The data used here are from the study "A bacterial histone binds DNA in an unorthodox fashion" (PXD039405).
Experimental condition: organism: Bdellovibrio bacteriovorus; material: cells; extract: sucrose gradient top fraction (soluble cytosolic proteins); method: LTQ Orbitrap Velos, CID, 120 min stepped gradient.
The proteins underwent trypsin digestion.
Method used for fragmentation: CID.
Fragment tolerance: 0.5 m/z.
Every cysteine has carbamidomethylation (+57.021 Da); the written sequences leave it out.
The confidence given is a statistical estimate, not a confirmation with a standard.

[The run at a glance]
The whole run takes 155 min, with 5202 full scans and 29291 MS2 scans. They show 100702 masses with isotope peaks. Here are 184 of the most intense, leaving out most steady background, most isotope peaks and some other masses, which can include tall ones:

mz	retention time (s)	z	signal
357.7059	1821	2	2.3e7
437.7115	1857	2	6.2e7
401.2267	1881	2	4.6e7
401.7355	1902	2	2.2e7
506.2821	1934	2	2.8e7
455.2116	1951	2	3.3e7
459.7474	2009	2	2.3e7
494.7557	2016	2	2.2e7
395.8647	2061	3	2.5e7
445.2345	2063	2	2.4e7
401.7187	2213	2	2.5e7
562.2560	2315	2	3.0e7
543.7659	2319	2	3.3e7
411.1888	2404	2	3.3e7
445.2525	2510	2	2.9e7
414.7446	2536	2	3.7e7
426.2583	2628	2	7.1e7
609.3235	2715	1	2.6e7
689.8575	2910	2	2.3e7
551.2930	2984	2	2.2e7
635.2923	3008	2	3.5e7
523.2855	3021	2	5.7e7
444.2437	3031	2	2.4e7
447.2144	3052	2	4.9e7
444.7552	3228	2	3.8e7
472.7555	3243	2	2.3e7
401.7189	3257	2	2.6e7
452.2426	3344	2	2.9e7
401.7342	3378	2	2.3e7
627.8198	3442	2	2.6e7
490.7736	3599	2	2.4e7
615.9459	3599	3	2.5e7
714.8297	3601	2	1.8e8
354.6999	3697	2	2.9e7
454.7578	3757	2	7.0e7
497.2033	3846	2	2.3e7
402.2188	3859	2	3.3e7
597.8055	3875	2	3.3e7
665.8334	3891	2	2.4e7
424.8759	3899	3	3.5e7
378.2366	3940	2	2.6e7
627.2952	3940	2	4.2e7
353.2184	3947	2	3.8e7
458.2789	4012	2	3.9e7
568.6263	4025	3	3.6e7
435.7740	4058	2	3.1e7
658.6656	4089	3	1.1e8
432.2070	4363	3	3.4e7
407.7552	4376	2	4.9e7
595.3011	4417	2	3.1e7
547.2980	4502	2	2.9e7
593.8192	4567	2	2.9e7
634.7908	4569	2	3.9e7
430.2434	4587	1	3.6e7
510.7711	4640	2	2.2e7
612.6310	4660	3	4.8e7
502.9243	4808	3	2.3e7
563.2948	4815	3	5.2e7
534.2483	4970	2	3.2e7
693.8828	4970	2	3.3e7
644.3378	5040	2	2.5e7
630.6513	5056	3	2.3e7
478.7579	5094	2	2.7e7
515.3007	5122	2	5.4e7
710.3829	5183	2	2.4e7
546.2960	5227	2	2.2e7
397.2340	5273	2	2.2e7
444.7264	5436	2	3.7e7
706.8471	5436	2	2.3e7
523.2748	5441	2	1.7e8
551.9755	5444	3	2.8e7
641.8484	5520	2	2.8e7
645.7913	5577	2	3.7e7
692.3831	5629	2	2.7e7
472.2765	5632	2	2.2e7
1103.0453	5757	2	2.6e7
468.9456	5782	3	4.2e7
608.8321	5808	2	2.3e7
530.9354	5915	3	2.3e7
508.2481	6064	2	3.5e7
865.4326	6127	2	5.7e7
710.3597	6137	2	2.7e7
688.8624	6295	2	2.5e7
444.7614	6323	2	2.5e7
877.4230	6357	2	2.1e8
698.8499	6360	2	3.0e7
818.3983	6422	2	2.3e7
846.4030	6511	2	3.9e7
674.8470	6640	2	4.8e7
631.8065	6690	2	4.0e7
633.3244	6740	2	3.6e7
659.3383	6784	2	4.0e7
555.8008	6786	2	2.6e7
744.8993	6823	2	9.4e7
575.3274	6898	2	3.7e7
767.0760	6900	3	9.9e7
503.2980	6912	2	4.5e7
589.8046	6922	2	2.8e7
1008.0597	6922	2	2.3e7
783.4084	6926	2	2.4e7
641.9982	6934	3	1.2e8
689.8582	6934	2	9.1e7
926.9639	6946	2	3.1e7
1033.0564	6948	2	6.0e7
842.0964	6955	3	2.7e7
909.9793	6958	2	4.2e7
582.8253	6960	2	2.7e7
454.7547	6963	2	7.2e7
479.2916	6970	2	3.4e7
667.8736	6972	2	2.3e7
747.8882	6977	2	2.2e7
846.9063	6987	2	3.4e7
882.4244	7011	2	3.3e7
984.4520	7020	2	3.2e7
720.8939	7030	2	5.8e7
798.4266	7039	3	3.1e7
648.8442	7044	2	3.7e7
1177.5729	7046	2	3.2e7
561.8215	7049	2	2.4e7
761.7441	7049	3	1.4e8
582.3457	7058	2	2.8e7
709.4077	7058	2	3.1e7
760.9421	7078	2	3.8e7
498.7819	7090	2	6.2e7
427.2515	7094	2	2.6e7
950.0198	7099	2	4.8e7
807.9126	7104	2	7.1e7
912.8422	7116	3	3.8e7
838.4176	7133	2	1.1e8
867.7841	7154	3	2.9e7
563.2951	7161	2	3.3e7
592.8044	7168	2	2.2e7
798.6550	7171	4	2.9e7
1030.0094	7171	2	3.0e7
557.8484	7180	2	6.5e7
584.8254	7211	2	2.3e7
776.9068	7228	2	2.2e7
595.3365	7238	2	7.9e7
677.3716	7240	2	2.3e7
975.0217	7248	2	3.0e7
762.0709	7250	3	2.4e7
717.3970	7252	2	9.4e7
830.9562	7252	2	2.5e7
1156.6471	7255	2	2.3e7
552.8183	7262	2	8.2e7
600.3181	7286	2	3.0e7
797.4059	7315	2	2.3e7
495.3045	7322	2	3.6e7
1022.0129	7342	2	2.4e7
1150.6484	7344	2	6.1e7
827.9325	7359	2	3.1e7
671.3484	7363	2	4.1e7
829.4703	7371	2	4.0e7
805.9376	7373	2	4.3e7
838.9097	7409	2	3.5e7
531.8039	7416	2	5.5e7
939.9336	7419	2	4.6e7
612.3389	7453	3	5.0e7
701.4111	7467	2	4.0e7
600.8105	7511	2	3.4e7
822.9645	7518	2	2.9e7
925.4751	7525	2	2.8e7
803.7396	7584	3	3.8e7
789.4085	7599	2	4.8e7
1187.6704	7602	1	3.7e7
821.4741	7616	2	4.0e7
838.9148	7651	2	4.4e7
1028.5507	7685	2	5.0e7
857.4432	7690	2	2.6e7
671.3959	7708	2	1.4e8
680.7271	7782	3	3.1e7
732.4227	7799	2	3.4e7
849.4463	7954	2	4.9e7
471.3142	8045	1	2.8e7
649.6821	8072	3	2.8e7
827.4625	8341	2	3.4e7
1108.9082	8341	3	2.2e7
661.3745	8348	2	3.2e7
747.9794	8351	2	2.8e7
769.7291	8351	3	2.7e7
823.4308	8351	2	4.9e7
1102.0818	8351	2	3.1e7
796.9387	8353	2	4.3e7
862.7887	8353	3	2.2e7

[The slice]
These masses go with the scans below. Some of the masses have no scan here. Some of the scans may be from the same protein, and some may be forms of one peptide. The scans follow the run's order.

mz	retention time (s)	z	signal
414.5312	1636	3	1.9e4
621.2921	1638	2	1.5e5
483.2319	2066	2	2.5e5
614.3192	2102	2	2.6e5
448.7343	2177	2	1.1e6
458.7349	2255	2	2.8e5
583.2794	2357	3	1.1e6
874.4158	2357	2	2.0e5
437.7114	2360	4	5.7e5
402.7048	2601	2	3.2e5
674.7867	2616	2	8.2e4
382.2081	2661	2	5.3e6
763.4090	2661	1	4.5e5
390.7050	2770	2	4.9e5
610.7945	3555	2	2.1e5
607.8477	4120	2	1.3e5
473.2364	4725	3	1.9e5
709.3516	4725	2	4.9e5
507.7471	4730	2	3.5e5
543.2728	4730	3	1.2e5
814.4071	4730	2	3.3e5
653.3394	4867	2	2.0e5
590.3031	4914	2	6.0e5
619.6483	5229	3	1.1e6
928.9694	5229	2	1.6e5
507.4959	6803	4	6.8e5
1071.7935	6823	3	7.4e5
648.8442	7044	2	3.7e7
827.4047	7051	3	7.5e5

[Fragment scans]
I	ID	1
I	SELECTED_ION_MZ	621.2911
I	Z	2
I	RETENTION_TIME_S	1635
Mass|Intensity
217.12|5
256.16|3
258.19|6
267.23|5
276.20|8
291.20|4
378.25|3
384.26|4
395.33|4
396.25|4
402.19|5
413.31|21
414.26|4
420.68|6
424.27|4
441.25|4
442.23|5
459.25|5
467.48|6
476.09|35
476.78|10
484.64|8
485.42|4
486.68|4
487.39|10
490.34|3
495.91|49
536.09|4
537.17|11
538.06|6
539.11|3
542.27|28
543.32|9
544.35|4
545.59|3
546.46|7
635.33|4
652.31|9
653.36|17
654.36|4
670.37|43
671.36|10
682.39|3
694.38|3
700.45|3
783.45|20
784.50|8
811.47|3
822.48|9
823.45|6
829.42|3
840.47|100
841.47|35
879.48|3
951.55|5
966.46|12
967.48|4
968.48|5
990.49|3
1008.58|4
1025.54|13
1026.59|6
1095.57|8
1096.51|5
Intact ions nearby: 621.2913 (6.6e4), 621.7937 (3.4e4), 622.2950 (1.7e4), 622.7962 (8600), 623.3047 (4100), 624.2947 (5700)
Possible sequences:
1. DTGQGLQEHEK, 99%
Marked peaks:
217.12,b(2)
256.16,b(3)-H2O
258.19,y(2)-H2O
276.20,y(2)
384.26,b(4)-H2O
395.33,y(3)-H2O
402.19,b(4)
413.31,y(3)
414.26,y(3) 13C
441.25,b(5)-H2O
442.23,b(5)-NH3
459.25,b(5)
542.27,y(4)
543.32,y(4) 13C
652.31,y(5)-H2O
653.36,y(5)-NH3
654.36,y(5)-NH3 13C
670.37,y(5)
671.36,y(5) 13C
682.39,b(7)-H2O
700.45,b(7)
783.45,y(6)
784.50,y(6) 13C
811.47,b(8)-H2O
822.48,y(7)-H2O
829.42,b(8)
840.47,y(7)
841.47,y(7) 13C
951.55,y(8)-NH3
966.46,b(9)
967.48,b(9) 13C
968.48,y(8)
1008.58,y(9)-NH3
1025.54,y(9)
1026.59,y(9) 13C
1095.57,b(10)
1096.51,b(10) 13C

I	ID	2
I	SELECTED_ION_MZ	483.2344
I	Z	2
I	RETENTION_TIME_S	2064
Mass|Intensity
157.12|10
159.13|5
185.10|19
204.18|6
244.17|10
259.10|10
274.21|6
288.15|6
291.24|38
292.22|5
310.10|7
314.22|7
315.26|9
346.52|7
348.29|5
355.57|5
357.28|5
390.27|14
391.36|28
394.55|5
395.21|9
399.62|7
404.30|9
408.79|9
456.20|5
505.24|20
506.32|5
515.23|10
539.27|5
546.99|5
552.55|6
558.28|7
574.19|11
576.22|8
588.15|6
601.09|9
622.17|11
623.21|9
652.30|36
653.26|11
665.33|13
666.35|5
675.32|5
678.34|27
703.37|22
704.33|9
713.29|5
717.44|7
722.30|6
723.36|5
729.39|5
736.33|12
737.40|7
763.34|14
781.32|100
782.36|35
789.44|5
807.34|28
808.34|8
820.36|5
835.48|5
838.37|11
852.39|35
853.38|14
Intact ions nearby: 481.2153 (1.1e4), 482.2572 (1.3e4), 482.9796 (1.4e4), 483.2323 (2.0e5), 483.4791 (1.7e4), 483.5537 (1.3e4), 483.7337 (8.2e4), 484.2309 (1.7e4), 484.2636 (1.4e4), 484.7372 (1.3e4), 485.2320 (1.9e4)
Possible sequences:
1. LAEM[Oxidation]DVSGK, 99%
Marked peaks:
157.12,a(2)
185.10,b(2)
204.18,y(2)
274.21,y(3)-NH3
291.24,y(3)
314.22,b(3)
390.27,y(4)
391.36,y(7)^2
505.24,y(5)
506.32,y(5) 13C
558.28,b(5)-H2O
576.22,b(5)
652.30,y(6)
653.26,y(6) 13C
675.32,b(6)
763.34,y(7)-H2O
781.32,y(7)
782.36,y(7) 13C
852.39,y(8)
853.38,y(8) 13C

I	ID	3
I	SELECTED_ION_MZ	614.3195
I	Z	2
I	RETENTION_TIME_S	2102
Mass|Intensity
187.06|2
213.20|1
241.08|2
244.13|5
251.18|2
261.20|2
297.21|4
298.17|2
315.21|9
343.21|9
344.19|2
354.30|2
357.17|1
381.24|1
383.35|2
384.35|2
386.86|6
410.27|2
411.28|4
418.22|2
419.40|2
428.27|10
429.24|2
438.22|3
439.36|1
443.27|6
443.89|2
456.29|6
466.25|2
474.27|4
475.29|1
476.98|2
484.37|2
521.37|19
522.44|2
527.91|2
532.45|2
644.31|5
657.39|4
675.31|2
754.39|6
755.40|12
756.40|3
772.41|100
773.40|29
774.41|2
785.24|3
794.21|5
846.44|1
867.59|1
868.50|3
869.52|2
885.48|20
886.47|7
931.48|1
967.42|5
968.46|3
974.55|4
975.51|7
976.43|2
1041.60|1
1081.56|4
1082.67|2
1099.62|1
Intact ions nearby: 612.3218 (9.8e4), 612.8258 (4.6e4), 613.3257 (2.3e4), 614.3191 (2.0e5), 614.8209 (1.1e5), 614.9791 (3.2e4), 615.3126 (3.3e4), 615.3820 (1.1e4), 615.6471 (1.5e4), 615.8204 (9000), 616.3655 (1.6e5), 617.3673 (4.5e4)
Possible sequences:
1. GEGVIPERENK, 99%
Marked peaks:
261.20,y(2)
315.21,a(4)
343.21,b(4)
386.86,y(6)^2
428.27,a(5)
438.22,b(5)-H2O
443.27,y(7)^2
456.29,b(5)
521.37,y(9)^2
657.39,y(5)-H2O
675.31,y(5)
754.39,y(6)-H2O
755.40,y(6)-NH3
756.40,y(6)-NH3 13C
772.41,y(6)
773.40,y(6) 13C
868.50,y(7)-NH3
869.52,y(7)-NH3 13C
885.48,y(7)
886.47,y(7) 13C
967.42,b(9)
968.46,b(9) 13C
1081.56,b(10)
1082.67,b(10) 13C

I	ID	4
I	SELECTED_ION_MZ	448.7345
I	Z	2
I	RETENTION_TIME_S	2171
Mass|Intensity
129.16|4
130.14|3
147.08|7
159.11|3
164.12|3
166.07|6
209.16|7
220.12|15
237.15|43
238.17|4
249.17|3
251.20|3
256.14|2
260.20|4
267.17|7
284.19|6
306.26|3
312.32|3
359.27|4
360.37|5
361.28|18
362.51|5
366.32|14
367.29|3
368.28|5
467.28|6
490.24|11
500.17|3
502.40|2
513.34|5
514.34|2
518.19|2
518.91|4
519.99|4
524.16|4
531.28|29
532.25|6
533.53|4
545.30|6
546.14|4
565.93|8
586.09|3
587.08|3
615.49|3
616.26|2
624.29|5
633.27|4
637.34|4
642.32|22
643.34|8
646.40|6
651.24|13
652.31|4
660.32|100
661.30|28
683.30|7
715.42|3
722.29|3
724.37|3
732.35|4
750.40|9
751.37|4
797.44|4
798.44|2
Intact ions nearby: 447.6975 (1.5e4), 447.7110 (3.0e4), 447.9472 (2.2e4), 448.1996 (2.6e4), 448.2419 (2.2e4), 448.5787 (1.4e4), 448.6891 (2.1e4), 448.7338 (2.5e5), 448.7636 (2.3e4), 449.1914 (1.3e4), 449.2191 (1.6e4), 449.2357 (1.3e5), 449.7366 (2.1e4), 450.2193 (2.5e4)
Possible sequences:
1. VHETPWK, 99%
Marked peaks:
129.16,y(1)-H2O
147.08,y(1)
159.11,imm(W)
209.16,a(2)
220.12,b(2)-NH3
237.15,b(2)
366.32,b(3)
367.29,b(3) 13C
467.28,b(4)
513.34,y(4)-H2O
531.28,y(4)
532.25,y(4) 13C
642.32,y(5)-H2O
660.32,y(5)
661.30,y(5) 13C
732.35,b(6)-H2O
750.40,b(6)
751.37,b(6) 13C
797.44,y(6)
798.44,y(6) 13C

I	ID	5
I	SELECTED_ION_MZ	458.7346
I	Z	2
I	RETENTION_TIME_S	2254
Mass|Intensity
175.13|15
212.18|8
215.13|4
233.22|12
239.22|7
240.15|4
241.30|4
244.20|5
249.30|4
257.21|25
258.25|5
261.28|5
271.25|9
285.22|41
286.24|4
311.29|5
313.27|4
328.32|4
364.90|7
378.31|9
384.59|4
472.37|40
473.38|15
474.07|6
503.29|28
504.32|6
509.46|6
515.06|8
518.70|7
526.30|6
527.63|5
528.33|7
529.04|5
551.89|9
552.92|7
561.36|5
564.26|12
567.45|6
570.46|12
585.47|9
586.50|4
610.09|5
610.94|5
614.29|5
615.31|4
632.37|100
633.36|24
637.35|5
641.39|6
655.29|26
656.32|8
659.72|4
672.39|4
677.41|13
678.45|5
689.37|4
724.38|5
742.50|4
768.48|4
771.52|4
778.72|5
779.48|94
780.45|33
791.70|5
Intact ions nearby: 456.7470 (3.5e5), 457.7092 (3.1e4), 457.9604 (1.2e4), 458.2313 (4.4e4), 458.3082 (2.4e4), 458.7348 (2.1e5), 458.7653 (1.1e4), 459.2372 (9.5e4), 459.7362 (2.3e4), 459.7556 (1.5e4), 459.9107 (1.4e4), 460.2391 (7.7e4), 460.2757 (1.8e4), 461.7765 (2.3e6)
Possible sequences:
1. HFENLTR, 99%
Marked peaks:
175.13,y(1)
257.21,a(2)
285.22,b(2)
503.29,y(4)
504.32,y(4) 13C
528.33,b(4)
632.37,y(5)
633.36,y(5) 13C
641.39,b(5)
724.38,b(6)-H2O
742.50,b(6)
779.48,y(6)
780.45,y(6) 13C

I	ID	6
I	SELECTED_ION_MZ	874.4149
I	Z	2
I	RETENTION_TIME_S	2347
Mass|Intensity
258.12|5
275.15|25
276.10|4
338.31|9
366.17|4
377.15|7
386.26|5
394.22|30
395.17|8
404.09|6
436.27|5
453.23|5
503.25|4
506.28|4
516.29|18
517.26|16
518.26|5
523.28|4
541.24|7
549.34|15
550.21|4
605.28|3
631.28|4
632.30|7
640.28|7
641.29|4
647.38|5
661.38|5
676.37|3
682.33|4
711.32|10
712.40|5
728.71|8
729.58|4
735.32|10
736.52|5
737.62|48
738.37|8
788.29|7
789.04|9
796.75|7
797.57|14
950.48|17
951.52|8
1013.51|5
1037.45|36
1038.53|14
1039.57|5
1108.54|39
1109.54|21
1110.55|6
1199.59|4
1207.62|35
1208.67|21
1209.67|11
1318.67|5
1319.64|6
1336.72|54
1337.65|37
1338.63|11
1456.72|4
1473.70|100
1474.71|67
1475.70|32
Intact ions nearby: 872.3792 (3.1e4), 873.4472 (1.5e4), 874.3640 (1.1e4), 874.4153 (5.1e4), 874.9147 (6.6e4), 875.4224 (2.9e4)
Possible sequences:
1. HHHEVASSQGEINFR, 99%
Marked peaks:
258.12,b(2)-NH3
275.15,b(2)
394.22,b(3)-H2O
436.27,y(3)
523.28,b(4)-H2O
541.24,b(4)
549.34,y(4)
550.21,y(4) 13C
640.28,b(5)
641.29,b(5) 13C
661.38,y(5)-NH3
711.32,b(6)
712.40,b(6) 13C
735.32,y(6)
737.62,y(13)^2
950.48,y(8)
951.52,y(8) 13C
1013.51,b(9)
1037.45,y(9)
1038.53,y(9) 13C
1108.54,y(10)
1109.54,y(10) 13C
1199.59,b(11)
1207.62,y(11)
1208.67,y(11) 13C
1318.67,y(12)-H2O
1319.64,y(12)-NH3
1336.72,y(12)
1337.65,y(12) 13C
1456.72,y(13)-NH3
1473.70,y(13)
1474.71,y(13) 13C

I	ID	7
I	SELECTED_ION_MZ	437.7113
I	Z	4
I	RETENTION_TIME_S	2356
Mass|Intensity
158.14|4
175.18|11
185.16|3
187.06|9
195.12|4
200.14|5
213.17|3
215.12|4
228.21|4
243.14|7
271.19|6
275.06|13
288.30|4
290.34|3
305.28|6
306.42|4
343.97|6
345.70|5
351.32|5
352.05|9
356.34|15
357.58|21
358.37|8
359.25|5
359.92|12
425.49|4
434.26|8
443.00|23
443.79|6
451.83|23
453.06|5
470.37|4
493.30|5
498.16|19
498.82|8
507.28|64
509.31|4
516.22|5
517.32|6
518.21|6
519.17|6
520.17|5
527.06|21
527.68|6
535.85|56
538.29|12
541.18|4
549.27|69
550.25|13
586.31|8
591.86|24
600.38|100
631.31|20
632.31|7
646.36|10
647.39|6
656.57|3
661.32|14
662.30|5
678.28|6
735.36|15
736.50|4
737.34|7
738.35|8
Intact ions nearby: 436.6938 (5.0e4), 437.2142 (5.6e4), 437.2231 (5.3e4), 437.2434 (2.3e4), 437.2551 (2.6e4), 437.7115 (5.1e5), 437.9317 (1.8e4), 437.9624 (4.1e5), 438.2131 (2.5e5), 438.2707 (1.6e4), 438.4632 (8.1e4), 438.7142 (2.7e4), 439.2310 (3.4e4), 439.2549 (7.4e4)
Same neutral mass as scan 6, at another charge and at about the same time. Recurring here: that scan's b(2), b(4), y(4), y(6) and y(13)^2.
Possible sequences:
1. HHHEVASSQGEINFR, 99%
Marked peaks:
175.18,y(1)
275.06,b(2)
356.34,b(6)^2
357.58,b(10)^3
443.00,b(8)^2
498.16,b(9)-H2O^2
507.28,b(9)^2
527.06,b(10)-H2O^2 or b(10)-NH3^2
535.85,b(10)^2
541.18,b(4)
549.27,y(4)
550.25,y(4) 13C
600.38,b(11)^2
661.32,y(5)-NH3
662.30,y(5)-NH3 13C
678.28,y(5)
735.36,y(6)
736.50,y(6) 13C
737.34,y(13)^2

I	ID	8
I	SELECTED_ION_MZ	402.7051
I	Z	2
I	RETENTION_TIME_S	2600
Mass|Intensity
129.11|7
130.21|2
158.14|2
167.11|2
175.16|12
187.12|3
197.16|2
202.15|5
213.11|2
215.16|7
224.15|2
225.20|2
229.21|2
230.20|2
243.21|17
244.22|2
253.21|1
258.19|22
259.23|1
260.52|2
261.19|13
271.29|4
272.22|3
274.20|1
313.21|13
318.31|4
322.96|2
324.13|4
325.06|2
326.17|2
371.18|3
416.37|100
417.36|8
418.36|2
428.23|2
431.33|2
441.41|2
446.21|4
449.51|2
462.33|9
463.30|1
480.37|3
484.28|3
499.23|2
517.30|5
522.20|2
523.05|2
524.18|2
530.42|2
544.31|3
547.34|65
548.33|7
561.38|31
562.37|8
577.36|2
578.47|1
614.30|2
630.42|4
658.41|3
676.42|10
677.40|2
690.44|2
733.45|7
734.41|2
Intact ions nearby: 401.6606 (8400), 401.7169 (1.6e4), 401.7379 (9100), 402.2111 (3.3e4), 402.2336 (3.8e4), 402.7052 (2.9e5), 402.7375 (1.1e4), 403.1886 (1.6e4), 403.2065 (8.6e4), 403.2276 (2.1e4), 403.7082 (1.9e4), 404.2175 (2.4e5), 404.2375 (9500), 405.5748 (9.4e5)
Possible sequences:
1. AGEMGALR, 99%
Marked peaks:
129.11,b(2)
175.16,y(1)
230.20,a(3)
258.19,b(3)
271.29,y(2)-NH3
371.18,b(4)-H2O
416.37,y(4)
417.36,y(4) 13C
446.21,b(5)
517.30,b(6)
547.34,y(5)
548.33,y(5) 13C
630.42,b(7)
658.41,y(6)-H2O
676.42,y(6)
677.40,y(6) 13C
733.45,y(7)
734.41,y(7) 13C

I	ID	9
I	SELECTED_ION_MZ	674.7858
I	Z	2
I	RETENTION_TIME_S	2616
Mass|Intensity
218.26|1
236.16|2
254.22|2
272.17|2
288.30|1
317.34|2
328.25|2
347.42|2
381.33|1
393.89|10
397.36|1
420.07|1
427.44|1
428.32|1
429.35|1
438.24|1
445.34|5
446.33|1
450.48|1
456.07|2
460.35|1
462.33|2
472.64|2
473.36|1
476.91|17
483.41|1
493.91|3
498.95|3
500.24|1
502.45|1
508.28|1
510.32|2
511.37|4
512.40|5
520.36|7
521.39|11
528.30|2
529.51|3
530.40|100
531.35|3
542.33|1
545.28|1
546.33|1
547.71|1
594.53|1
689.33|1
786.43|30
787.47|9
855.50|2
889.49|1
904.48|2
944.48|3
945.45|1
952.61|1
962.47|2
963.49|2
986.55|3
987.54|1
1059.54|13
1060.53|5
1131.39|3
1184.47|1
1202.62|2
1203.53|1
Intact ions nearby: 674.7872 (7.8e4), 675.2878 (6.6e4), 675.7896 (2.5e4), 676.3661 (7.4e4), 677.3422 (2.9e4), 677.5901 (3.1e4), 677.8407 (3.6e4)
Possible sequences: unknown

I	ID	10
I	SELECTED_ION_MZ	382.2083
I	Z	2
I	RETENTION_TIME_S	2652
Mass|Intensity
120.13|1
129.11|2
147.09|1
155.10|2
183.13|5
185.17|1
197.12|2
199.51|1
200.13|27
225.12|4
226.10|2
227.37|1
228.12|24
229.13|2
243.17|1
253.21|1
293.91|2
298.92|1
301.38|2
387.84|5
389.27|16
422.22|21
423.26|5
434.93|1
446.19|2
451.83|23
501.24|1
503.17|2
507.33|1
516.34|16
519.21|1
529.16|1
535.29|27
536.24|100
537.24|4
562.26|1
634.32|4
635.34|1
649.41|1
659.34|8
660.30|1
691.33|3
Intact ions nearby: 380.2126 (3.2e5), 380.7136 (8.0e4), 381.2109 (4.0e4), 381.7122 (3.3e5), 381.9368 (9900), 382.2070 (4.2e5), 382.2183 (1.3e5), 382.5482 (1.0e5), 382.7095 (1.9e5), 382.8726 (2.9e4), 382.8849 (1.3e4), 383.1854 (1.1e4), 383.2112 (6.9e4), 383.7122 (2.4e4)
Possible sequences:
1. NLFAGNK, 95%
Marked peaks:
200.13,a(2)
228.12,b(2)
389.27,y(4)
446.19,b(4)
536.24,y(5)
537.24,y(5) 13C

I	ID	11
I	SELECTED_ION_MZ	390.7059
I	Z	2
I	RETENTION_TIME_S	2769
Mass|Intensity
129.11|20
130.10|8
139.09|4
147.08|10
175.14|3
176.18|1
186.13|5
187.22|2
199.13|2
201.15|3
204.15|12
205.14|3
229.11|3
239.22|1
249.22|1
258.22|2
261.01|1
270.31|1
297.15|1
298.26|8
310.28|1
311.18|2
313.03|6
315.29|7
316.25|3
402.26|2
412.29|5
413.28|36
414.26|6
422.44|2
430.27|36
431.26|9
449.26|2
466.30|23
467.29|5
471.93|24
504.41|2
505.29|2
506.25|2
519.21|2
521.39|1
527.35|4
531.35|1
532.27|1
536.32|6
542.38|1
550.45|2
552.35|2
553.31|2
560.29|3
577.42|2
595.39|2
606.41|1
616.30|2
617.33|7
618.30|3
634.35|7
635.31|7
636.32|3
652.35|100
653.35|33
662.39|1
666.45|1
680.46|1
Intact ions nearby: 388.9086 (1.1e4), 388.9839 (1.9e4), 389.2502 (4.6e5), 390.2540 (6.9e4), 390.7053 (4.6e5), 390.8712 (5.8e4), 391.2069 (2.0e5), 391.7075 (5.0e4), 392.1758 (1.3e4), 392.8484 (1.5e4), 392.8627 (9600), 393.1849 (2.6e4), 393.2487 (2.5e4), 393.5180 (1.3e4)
Possible sequences:
1. KGYMPGK, 50%
2. something unlisted, 50%
Marked peaks:
129.11,y(1)-H2O
147.08,y(1)
204.15,y(2)
298.26,y(5)^2
560.29,b(5)-NH3
616.30,b(6)-H2O
617.33,b(6)-NH3
618.30,b(6)-NH3 13C
634.35,b(6)
652.35,y(6)
653.35,y(6) 13C

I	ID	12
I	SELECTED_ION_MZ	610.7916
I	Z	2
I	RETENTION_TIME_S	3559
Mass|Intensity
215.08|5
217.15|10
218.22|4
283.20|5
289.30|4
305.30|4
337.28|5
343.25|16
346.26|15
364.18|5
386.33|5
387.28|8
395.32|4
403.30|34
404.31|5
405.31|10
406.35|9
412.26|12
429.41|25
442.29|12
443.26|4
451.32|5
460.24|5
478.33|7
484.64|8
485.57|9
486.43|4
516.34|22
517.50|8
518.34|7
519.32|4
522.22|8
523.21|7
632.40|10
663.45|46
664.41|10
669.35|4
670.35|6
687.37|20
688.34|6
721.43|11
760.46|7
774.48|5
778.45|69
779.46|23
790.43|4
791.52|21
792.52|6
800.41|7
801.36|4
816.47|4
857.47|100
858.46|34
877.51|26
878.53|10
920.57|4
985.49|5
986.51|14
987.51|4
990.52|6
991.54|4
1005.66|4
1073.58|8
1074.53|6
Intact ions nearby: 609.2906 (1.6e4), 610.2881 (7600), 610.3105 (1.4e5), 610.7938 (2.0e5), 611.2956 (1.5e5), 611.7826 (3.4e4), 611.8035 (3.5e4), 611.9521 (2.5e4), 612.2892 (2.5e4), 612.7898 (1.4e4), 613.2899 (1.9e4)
Possible sequences:
1. FSEPQNIEEK, 99%
Marked peaks:
217.15,b(2)-H2O
346.26,b(3)-H2O
364.18,b(3)
387.28,y(3)-H2O
405.31,y(3)
429.41,y(7)^2
632.40,y(5)
760.46,y(6)
816.47,b(7)
857.47,y(7)
858.46,y(7) 13C
986.51,y(8)
987.51,y(8) 13C
1073.58,y(9)

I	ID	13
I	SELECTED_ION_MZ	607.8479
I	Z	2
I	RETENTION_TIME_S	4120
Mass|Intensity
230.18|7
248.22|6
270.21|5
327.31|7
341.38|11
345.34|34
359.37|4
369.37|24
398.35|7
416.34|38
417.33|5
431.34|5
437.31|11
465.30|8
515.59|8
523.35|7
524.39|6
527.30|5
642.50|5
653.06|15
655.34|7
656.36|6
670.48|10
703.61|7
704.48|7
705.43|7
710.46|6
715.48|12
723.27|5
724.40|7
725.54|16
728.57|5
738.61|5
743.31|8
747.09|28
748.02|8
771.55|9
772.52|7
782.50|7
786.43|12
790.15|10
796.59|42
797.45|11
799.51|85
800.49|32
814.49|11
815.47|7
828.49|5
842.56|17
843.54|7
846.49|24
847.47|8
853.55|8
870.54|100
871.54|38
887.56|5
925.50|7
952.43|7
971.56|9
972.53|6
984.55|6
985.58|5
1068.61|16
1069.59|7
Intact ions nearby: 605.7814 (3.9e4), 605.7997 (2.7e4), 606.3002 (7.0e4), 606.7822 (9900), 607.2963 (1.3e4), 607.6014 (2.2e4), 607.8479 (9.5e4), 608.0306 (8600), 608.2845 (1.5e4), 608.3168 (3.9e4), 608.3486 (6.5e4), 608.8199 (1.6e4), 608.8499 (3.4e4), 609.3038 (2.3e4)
Possible sequences:
1. RLVPGFEAPTK, 99%
Marked peaks:
230.18,y(2)-H2O
248.22,y(2)
270.21,b(2)
327.31,y(3)-H2O
341.38,a(3)
345.34,y(3)
369.37,b(3)
398.35,y(4)-H2O
416.34,y(4)
417.33,y(4) 13C
523.35,b(5)
527.30,y(5)-H2O
642.50,a(6)
670.48,b(6)
771.55,a(7)
782.50,b(7)-NH3
799.51,b(7)
800.49,b(7) 13C
828.49,y(8)-H2O
842.56,a(8)
846.49,y(8)
847.47,y(8) 13C
853.55,b(8)-NH3
870.54,b(8)
871.54,b(8) 13C
1068.61,b(10)
1069.59,b(10) 13C

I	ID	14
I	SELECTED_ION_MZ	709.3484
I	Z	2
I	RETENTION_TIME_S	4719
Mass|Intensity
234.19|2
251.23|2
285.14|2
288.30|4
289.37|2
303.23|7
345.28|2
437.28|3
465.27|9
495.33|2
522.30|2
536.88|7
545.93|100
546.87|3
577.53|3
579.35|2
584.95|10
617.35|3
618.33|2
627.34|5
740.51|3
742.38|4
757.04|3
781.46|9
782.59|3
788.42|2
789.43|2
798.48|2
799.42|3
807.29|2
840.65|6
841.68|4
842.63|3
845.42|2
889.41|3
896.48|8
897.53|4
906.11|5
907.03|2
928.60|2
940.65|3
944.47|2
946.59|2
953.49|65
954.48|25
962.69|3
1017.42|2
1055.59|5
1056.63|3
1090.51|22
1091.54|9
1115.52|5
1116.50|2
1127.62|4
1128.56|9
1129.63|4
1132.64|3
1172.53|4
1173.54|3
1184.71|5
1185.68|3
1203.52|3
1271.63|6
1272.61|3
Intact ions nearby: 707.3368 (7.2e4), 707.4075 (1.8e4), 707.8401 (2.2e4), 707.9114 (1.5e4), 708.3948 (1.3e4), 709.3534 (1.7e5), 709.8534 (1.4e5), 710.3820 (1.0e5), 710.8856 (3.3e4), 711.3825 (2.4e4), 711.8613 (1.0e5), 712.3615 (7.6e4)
Possible sequences:
1. DVIHGDTTFEGVK, 99%
Marked peaks:
303.23,y(3)
437.28,a(4)
465.27,b(4)
522.30,b(5)
545.93,y(10)^2
579.35,y(5)
781.46,y(7)
782.59,y(7) 13C
896.48,y(8)
897.53,y(8) 13C
953.49,y(9)
954.48,y(9) 13C
1090.51,y(10)
1091.54,y(10) 13C
1115.52,b(10)
1116.50,b(10) 13C
1172.53,b(11)
1173.54,b(11) 13C
1271.63,b(12)
1272.61,b(12) 13C

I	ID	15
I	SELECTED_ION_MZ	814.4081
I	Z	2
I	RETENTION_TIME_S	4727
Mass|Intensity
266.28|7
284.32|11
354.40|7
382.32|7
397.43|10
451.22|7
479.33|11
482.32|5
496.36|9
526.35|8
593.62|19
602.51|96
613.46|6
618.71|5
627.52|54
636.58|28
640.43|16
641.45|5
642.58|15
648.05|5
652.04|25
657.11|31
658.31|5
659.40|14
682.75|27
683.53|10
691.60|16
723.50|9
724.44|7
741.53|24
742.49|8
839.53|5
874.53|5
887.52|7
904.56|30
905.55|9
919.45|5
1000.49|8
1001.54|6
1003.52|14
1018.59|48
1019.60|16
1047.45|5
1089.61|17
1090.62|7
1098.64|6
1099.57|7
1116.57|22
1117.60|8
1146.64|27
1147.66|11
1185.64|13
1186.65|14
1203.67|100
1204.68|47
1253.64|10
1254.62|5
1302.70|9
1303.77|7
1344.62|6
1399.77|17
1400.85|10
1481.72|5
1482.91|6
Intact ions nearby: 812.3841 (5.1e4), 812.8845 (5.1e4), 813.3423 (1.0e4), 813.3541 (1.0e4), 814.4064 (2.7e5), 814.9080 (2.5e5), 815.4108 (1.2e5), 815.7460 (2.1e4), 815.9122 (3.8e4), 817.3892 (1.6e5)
Possible sequences:
1. DIPVGGANYTNEIHK, 99%
Marked peaks:
266.28,y(2)-H2O
284.32,y(2)
397.43,y(3)
482.32,b(5)
526.35,y(4)
602.51,y(11)^2
640.43,y(5)
641.45,y(5) 13C
652.04,y(12)^2
691.60,y(13)-H2O^2
723.50,y(6)-H2O
741.53,y(6)
742.49,y(6) 13C
904.56,y(7)
905.55,y(7) 13C
1000.49,y(8)-H2O
1018.59,y(8)
1019.60,y(8) 13C
1089.61,y(9)
1090.62,y(9) 13C
1146.64,y(10)
1147.66,y(10) 13C
1185.64,y(11)-H2O
1186.65,y(11)-NH3
1203.67,y(11)
1204.68,y(11) 13C
1302.70,y(12)
1303.77,y(12) 13C
1344.62,b(13)
1399.77,y(13)
1400.85,y(13) 13C
1481.72,b(14)

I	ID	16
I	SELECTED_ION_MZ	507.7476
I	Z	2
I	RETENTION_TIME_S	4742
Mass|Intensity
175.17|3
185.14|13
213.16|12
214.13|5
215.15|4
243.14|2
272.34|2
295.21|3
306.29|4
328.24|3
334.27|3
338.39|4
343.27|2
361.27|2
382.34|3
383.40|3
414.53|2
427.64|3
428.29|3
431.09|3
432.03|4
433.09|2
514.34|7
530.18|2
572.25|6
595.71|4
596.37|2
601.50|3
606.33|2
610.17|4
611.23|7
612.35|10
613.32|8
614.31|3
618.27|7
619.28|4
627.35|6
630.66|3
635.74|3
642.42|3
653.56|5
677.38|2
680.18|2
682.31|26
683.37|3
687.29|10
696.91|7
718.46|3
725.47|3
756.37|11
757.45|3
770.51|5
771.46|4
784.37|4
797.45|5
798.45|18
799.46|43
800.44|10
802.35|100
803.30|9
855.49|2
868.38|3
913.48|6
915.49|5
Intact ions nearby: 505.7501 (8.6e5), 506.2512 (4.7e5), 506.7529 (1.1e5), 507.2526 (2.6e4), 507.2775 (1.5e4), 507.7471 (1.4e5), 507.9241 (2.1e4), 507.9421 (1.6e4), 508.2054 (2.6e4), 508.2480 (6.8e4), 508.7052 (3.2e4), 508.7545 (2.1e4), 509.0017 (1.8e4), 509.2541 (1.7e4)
Possible sequences:
1. VIDDSFYR, 99%
Marked peaks:
175.17,y(1)
185.14,a(2)
213.16,b(2)
328.24,b(3)
530.18,b(5)
572.25,y(4)
677.38,b(6)
687.29,y(5)
784.37,y(6)-H2O
802.35,y(6)
803.30,y(6) 13C
915.49,y(7)

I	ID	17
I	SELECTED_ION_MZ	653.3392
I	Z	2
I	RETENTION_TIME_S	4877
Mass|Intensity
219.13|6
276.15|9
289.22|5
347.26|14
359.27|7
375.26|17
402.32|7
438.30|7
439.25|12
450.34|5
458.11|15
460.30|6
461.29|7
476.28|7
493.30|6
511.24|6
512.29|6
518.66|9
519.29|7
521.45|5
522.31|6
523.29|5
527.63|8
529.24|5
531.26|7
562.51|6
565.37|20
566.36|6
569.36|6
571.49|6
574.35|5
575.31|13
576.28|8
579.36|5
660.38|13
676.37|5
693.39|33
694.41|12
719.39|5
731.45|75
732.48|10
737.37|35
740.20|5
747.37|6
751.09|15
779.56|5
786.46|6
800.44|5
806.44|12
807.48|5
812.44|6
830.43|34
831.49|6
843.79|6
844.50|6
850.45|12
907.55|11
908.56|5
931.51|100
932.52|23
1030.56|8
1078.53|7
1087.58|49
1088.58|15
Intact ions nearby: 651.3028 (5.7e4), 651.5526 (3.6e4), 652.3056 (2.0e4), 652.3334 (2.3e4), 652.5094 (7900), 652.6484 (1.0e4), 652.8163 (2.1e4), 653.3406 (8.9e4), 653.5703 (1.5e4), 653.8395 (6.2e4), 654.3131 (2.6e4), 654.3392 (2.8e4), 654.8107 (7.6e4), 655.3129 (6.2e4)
Possible sequences:
1. AM[Oxidation]GVTVAEAEALK, 99%
Marked peaks:
219.13,b(2)
276.15,b(3)
347.26,a(4)
375.26,b(4)
460.30,y(4)
476.28,b(5)
531.26,y(5)
575.31,b(6)
660.38,y(6)
731.45,y(7)
732.48,y(7) 13C
747.37,a(8)
812.44,y(8)-H2O
830.43,y(8)
831.49,y(8) 13C
931.51,y(9)
932.52,y(9) 13C
1030.56,y(10)
1087.58,y(11)
1088.58,y(11) 13C

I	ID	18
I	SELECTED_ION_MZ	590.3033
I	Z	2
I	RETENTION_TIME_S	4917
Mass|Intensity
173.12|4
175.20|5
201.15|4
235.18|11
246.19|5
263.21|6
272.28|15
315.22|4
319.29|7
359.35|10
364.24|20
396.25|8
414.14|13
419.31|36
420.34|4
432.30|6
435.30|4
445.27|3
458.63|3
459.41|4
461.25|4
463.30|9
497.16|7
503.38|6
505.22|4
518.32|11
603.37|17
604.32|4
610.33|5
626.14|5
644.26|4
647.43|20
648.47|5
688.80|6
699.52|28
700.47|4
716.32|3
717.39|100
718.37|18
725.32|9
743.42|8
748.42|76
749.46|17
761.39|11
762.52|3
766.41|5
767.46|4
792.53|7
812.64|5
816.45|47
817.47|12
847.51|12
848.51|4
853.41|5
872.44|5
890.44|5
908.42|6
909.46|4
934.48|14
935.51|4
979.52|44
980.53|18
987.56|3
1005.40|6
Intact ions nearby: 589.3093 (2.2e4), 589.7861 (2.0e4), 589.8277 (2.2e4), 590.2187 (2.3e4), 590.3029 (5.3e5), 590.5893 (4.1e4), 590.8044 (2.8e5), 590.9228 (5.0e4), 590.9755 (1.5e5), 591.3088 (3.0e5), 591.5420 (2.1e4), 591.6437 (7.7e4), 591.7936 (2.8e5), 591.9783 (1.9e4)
Possible sequences:
1. SSASVTEVFPR, 99%
Marked peaks:
246.19,b(3)
272.28,y(2)
414.14,b(5)-H2O
419.31,y(3)
420.34,y(3) 13C
432.30,b(5)
518.32,y(4)
644.26,b(7)-H2O
647.43,y(5)
648.47,y(5) 13C
743.42,b(8)-H2O
748.42,y(6)
749.46,y(6) 13C
761.39,b(8)
762.52,b(8) 13C
847.51,y(7)
848.51,y(7) 13C
890.44,b(9)-H2O
908.42,b(9)
909.46,b(9) 13C
934.48,y(8)
935.51,y(8) 13C

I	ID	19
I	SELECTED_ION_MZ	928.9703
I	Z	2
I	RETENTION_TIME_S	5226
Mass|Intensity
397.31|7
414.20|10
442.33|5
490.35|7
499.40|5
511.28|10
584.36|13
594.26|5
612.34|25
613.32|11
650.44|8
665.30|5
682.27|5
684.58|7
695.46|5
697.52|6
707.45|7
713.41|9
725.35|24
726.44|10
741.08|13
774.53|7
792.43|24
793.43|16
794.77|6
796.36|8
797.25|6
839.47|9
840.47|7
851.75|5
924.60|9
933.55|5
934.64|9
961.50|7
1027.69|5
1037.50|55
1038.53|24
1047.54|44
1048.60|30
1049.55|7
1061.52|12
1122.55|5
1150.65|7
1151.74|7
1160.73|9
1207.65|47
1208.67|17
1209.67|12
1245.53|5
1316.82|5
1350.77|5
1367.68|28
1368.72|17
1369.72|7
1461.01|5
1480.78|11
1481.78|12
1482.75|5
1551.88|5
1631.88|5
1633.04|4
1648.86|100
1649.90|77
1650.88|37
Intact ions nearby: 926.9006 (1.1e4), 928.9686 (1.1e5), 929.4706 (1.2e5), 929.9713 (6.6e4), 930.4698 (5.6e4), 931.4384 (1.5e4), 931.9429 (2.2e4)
Possible sequences:
1. HAPALCGIINPTTNSYK, 99%
Marked peaks:
397.31,y(3)
490.35,b(5)
511.28,y(4)
594.26,y(5)-H2O
612.34,y(5)
613.32,y(5) 13C
650.44,b(6)
684.58,y(12)^2
695.46,y(6)-H2O
707.45,b(7)
713.41,y(6)
741.08,y(13)^2
792.43,y(7)-H2O or a(8)
924.60,y(8)
933.55,b(9)
1037.50,y(9)
1038.53,y(9) 13C
1047.54,b(10)
1048.60,b(10) 13C
1150.65,y(10)
1207.65,y(11)
1208.67,y(11) 13C
1245.53,b(12)
1350.77,y(12)-NH3
1367.68,y(12)
1368.72,y(12) 13C
1480.78,y(13)
1481.78,y(13) 13C
1551.88,y(14)
1631.88,y(15)-NH3
1633.04,y(15)-NH3 13C
1648.86,y(15)
1649.90,y(15) 13C

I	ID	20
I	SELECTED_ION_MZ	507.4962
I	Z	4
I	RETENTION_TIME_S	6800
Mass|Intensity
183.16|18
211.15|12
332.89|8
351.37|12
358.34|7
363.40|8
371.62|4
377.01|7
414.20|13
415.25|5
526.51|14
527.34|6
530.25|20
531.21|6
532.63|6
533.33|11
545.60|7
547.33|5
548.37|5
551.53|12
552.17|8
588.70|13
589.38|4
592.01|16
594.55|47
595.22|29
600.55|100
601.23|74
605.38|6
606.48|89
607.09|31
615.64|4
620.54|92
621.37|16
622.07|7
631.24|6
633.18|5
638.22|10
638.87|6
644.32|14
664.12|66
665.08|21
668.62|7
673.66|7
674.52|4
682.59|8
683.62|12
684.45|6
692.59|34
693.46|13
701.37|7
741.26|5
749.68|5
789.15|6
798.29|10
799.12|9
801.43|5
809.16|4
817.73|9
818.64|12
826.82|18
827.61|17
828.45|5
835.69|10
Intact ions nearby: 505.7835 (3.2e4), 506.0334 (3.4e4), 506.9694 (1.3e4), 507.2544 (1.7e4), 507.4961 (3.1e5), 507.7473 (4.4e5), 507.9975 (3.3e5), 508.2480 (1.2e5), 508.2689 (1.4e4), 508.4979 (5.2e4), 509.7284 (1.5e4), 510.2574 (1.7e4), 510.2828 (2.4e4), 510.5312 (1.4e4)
Possible sequences:
1. PIFGDNGSGMHIHMSLWK, 99%
Marked peaks:
183.16,a(2)
211.15,b(2)
358.34,b(3)
414.20,y(10)^3 or b(9)-H2O^2
526.51,y(8)^2
530.25,b(5)
531.21,b(5) 13C
533.33,y(4)
592.01,y(9)^2
606.48,y(16)^3
620.54,y(10)^2
644.32,b(6)
664.12,y(11)^2 or y(5)
692.59,y(12)^2
701.37,b(7)
801.43,y(6)
835.69,y(15)^2

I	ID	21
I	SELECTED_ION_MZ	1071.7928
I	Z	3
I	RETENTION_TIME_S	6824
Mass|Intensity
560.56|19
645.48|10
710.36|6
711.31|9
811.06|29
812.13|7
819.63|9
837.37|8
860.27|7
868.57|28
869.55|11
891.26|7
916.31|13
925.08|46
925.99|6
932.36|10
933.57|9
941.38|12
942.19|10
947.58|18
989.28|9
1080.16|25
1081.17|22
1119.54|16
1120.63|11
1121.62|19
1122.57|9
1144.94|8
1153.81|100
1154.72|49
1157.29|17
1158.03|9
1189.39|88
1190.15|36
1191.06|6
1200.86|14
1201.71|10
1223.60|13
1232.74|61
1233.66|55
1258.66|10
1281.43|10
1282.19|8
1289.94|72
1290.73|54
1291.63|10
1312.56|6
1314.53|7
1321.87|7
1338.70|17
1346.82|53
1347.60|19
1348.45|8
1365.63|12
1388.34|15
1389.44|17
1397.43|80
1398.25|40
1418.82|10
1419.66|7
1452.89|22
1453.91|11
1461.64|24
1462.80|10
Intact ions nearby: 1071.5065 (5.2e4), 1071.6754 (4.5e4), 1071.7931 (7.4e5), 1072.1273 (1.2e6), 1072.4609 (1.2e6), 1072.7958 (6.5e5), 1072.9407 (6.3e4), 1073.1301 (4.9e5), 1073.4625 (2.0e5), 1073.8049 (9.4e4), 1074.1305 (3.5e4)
Possible sequences:
1. YEQTNNSAFYM[Oxidation]IDSDEAVWNTGRDEGGK, 99%
Marked peaks:
645.48,y(12)^2
811.06,y(15)^2
819.63,y(8)
837.37,b(7)
868.57,y(16)^2
891.26,b(8)-NH3
925.08,y(17)^2
1080.16,y(19)^2
1119.54,y(10)
1120.63,y(10) 13C
1153.81,y(20)^2
1189.39,y(21)^2
1232.74,y(22)^2
1289.94,y(23)^2
1346.82,y(24)^2
1365.63,b(11)
1397.43,y(25)^2
1418.82,y(13)
1419.66,y(13) 13C

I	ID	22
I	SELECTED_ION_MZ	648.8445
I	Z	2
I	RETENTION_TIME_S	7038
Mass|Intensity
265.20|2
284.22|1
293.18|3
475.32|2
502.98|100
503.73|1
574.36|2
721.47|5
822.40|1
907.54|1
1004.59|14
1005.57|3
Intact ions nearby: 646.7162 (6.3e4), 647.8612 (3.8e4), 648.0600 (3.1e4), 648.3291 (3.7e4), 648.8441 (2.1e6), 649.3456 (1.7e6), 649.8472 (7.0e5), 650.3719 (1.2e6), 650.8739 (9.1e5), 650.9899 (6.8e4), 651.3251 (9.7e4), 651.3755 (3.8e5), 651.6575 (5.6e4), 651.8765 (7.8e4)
Possible sequences: no peptide assigned

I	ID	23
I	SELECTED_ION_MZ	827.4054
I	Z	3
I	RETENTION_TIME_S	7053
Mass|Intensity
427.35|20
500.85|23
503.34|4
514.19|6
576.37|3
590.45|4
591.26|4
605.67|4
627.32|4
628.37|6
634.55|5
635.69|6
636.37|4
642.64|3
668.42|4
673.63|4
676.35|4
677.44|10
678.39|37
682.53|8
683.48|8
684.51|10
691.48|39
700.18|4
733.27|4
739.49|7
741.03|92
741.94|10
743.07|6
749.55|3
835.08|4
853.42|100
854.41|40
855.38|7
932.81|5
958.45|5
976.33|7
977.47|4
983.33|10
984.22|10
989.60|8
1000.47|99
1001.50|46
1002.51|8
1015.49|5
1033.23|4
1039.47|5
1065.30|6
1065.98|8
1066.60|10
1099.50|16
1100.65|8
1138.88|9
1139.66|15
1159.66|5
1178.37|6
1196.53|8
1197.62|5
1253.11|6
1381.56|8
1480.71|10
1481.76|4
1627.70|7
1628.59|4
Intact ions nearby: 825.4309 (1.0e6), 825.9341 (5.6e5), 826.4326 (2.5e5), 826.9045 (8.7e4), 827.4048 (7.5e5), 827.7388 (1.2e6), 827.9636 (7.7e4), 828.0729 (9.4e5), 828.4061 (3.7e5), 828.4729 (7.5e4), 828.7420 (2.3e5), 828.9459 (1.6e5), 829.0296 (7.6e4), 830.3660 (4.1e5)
Possible sequences:
1. ENVIHGYYGYGQVFPKNYFGK, 99%
Marked peaks:
427.35,y(7)^2
500.85,y(8)^2
514.19,y(4)
627.32,b(11)^2
628.37,y(5)
682.53,b(12)-H2O^2
691.48,b(12)^2
741.03,b(13)^2
853.42,y(7)
854.41,y(7) 13C
958.45,b(8)-H2O
976.33,b(8)
977.47,b(8) 13C
984.22,b(17)^2
1000.47,y(8)
1001.50,y(8) 13C
1015.49,b(9)-H2O
1099.50,y(9)
1100.65,y(9) 13C
1138.88,b(19)^2
1196.53,b(10)
1197.62,b(10) 13C
1381.56,b(12)
1480.71,b(13)
1481.76,b(13) 13C
1627.70,b(14)
1628.59,b(14) 13C

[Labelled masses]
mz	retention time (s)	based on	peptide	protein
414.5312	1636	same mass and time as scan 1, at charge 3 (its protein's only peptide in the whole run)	DTGQGLQEHEK	Sensory/regulatory protein RpfC (Q6MHL3) (rests on one peptide)
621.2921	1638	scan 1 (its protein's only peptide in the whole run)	DTGQGLQEHEK	Sensory/regulatory protein RpfC (Q6MHL3) (rests on one peptide)
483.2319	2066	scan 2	LAEM[Oxidation]DVSGK	pilM
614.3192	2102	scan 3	GEGVIPERENK	lolC2
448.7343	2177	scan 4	VHETPWK	lolC2
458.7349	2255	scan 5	HFENLTR	mnmE
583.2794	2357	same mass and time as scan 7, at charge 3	HHHEVASSQGEINFR	glnA
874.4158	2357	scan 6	HHHEVASSQGEINFR	glnA
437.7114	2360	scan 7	HHHEVASSQGEINFR	glnA
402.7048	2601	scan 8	AGEMGALR	lolC2
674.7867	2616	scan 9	unknown	-
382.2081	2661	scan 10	NLFAGNK	glnA
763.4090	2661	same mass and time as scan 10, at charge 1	NLFAGNK	glnA
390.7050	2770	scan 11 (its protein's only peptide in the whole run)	KGYMPGK (only a guess)	Phage virion morphogenesis protein (A0AAN1ADJ2), if the peptide is right (rests on one peptide)
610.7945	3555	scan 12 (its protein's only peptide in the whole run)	FSEPQNIEEK	Predicted permease YjgP/YjgQ family (Q6MKD0) (rests on one peptide)
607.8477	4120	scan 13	RLVPGFEAPTK	glnA
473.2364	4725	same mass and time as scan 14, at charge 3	DVIHGDTTFEGVK	mnmE
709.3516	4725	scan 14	DVIHGDTTFEGVK	mnmE
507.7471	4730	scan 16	VIDDSFYR	lolC2
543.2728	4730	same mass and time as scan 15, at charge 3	DIPVGGANYTNEIHK	pilM
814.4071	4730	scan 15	DIPVGGANYTNEIHK	pilM
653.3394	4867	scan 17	AM[Oxidation]GVTVAEAEALK	pilM
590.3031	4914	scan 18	SSASVTEVFPR	lolC2
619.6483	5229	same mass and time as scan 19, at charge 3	HAPALCGIINPTTNSYK	glnA
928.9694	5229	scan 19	HAPALCGIINPTTNSYK	glnA
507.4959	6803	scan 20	PIFGDNGSGMHIHMSLWK	glnA
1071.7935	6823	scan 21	YEQTNNSAFYM[Oxidation]IDSDEAVWNTGRDEGGK	glnA
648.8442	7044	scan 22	unknown	-
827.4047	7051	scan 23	ENVIHGYYGYGQVFPKNYFGK	a variant or close relative of lolC2

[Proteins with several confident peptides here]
- Scans 2, 15 and 17: 3 peptides of Fimbrial assembly membrane protein (pilM, Q6MPJ0). These scans cover residues 20-28 and 210-237 of its 351 residues.
- Scans 3, 4, 8, 16, 18 and 23: 6 peptides of ABC-type lipoprotein transporter, permease protein (lolC2, Q6MIJ1) or of its close relatives.
- Scans 5 and 14: 2 peptides of tRNA modification GTPase MnmE (mnmE, Q6MGL5). These scans cover residues 263-275 and 417-423 of its 479 residues.
- Scans 6, 7, 10, 13, 19, 20 and 21: 6 peptides of Glutamine synthetase (glnA, Q6MR33). These scans cover residues 141-168, 210-224, 259-276, 280-286 and 304-331 of its 470 residues.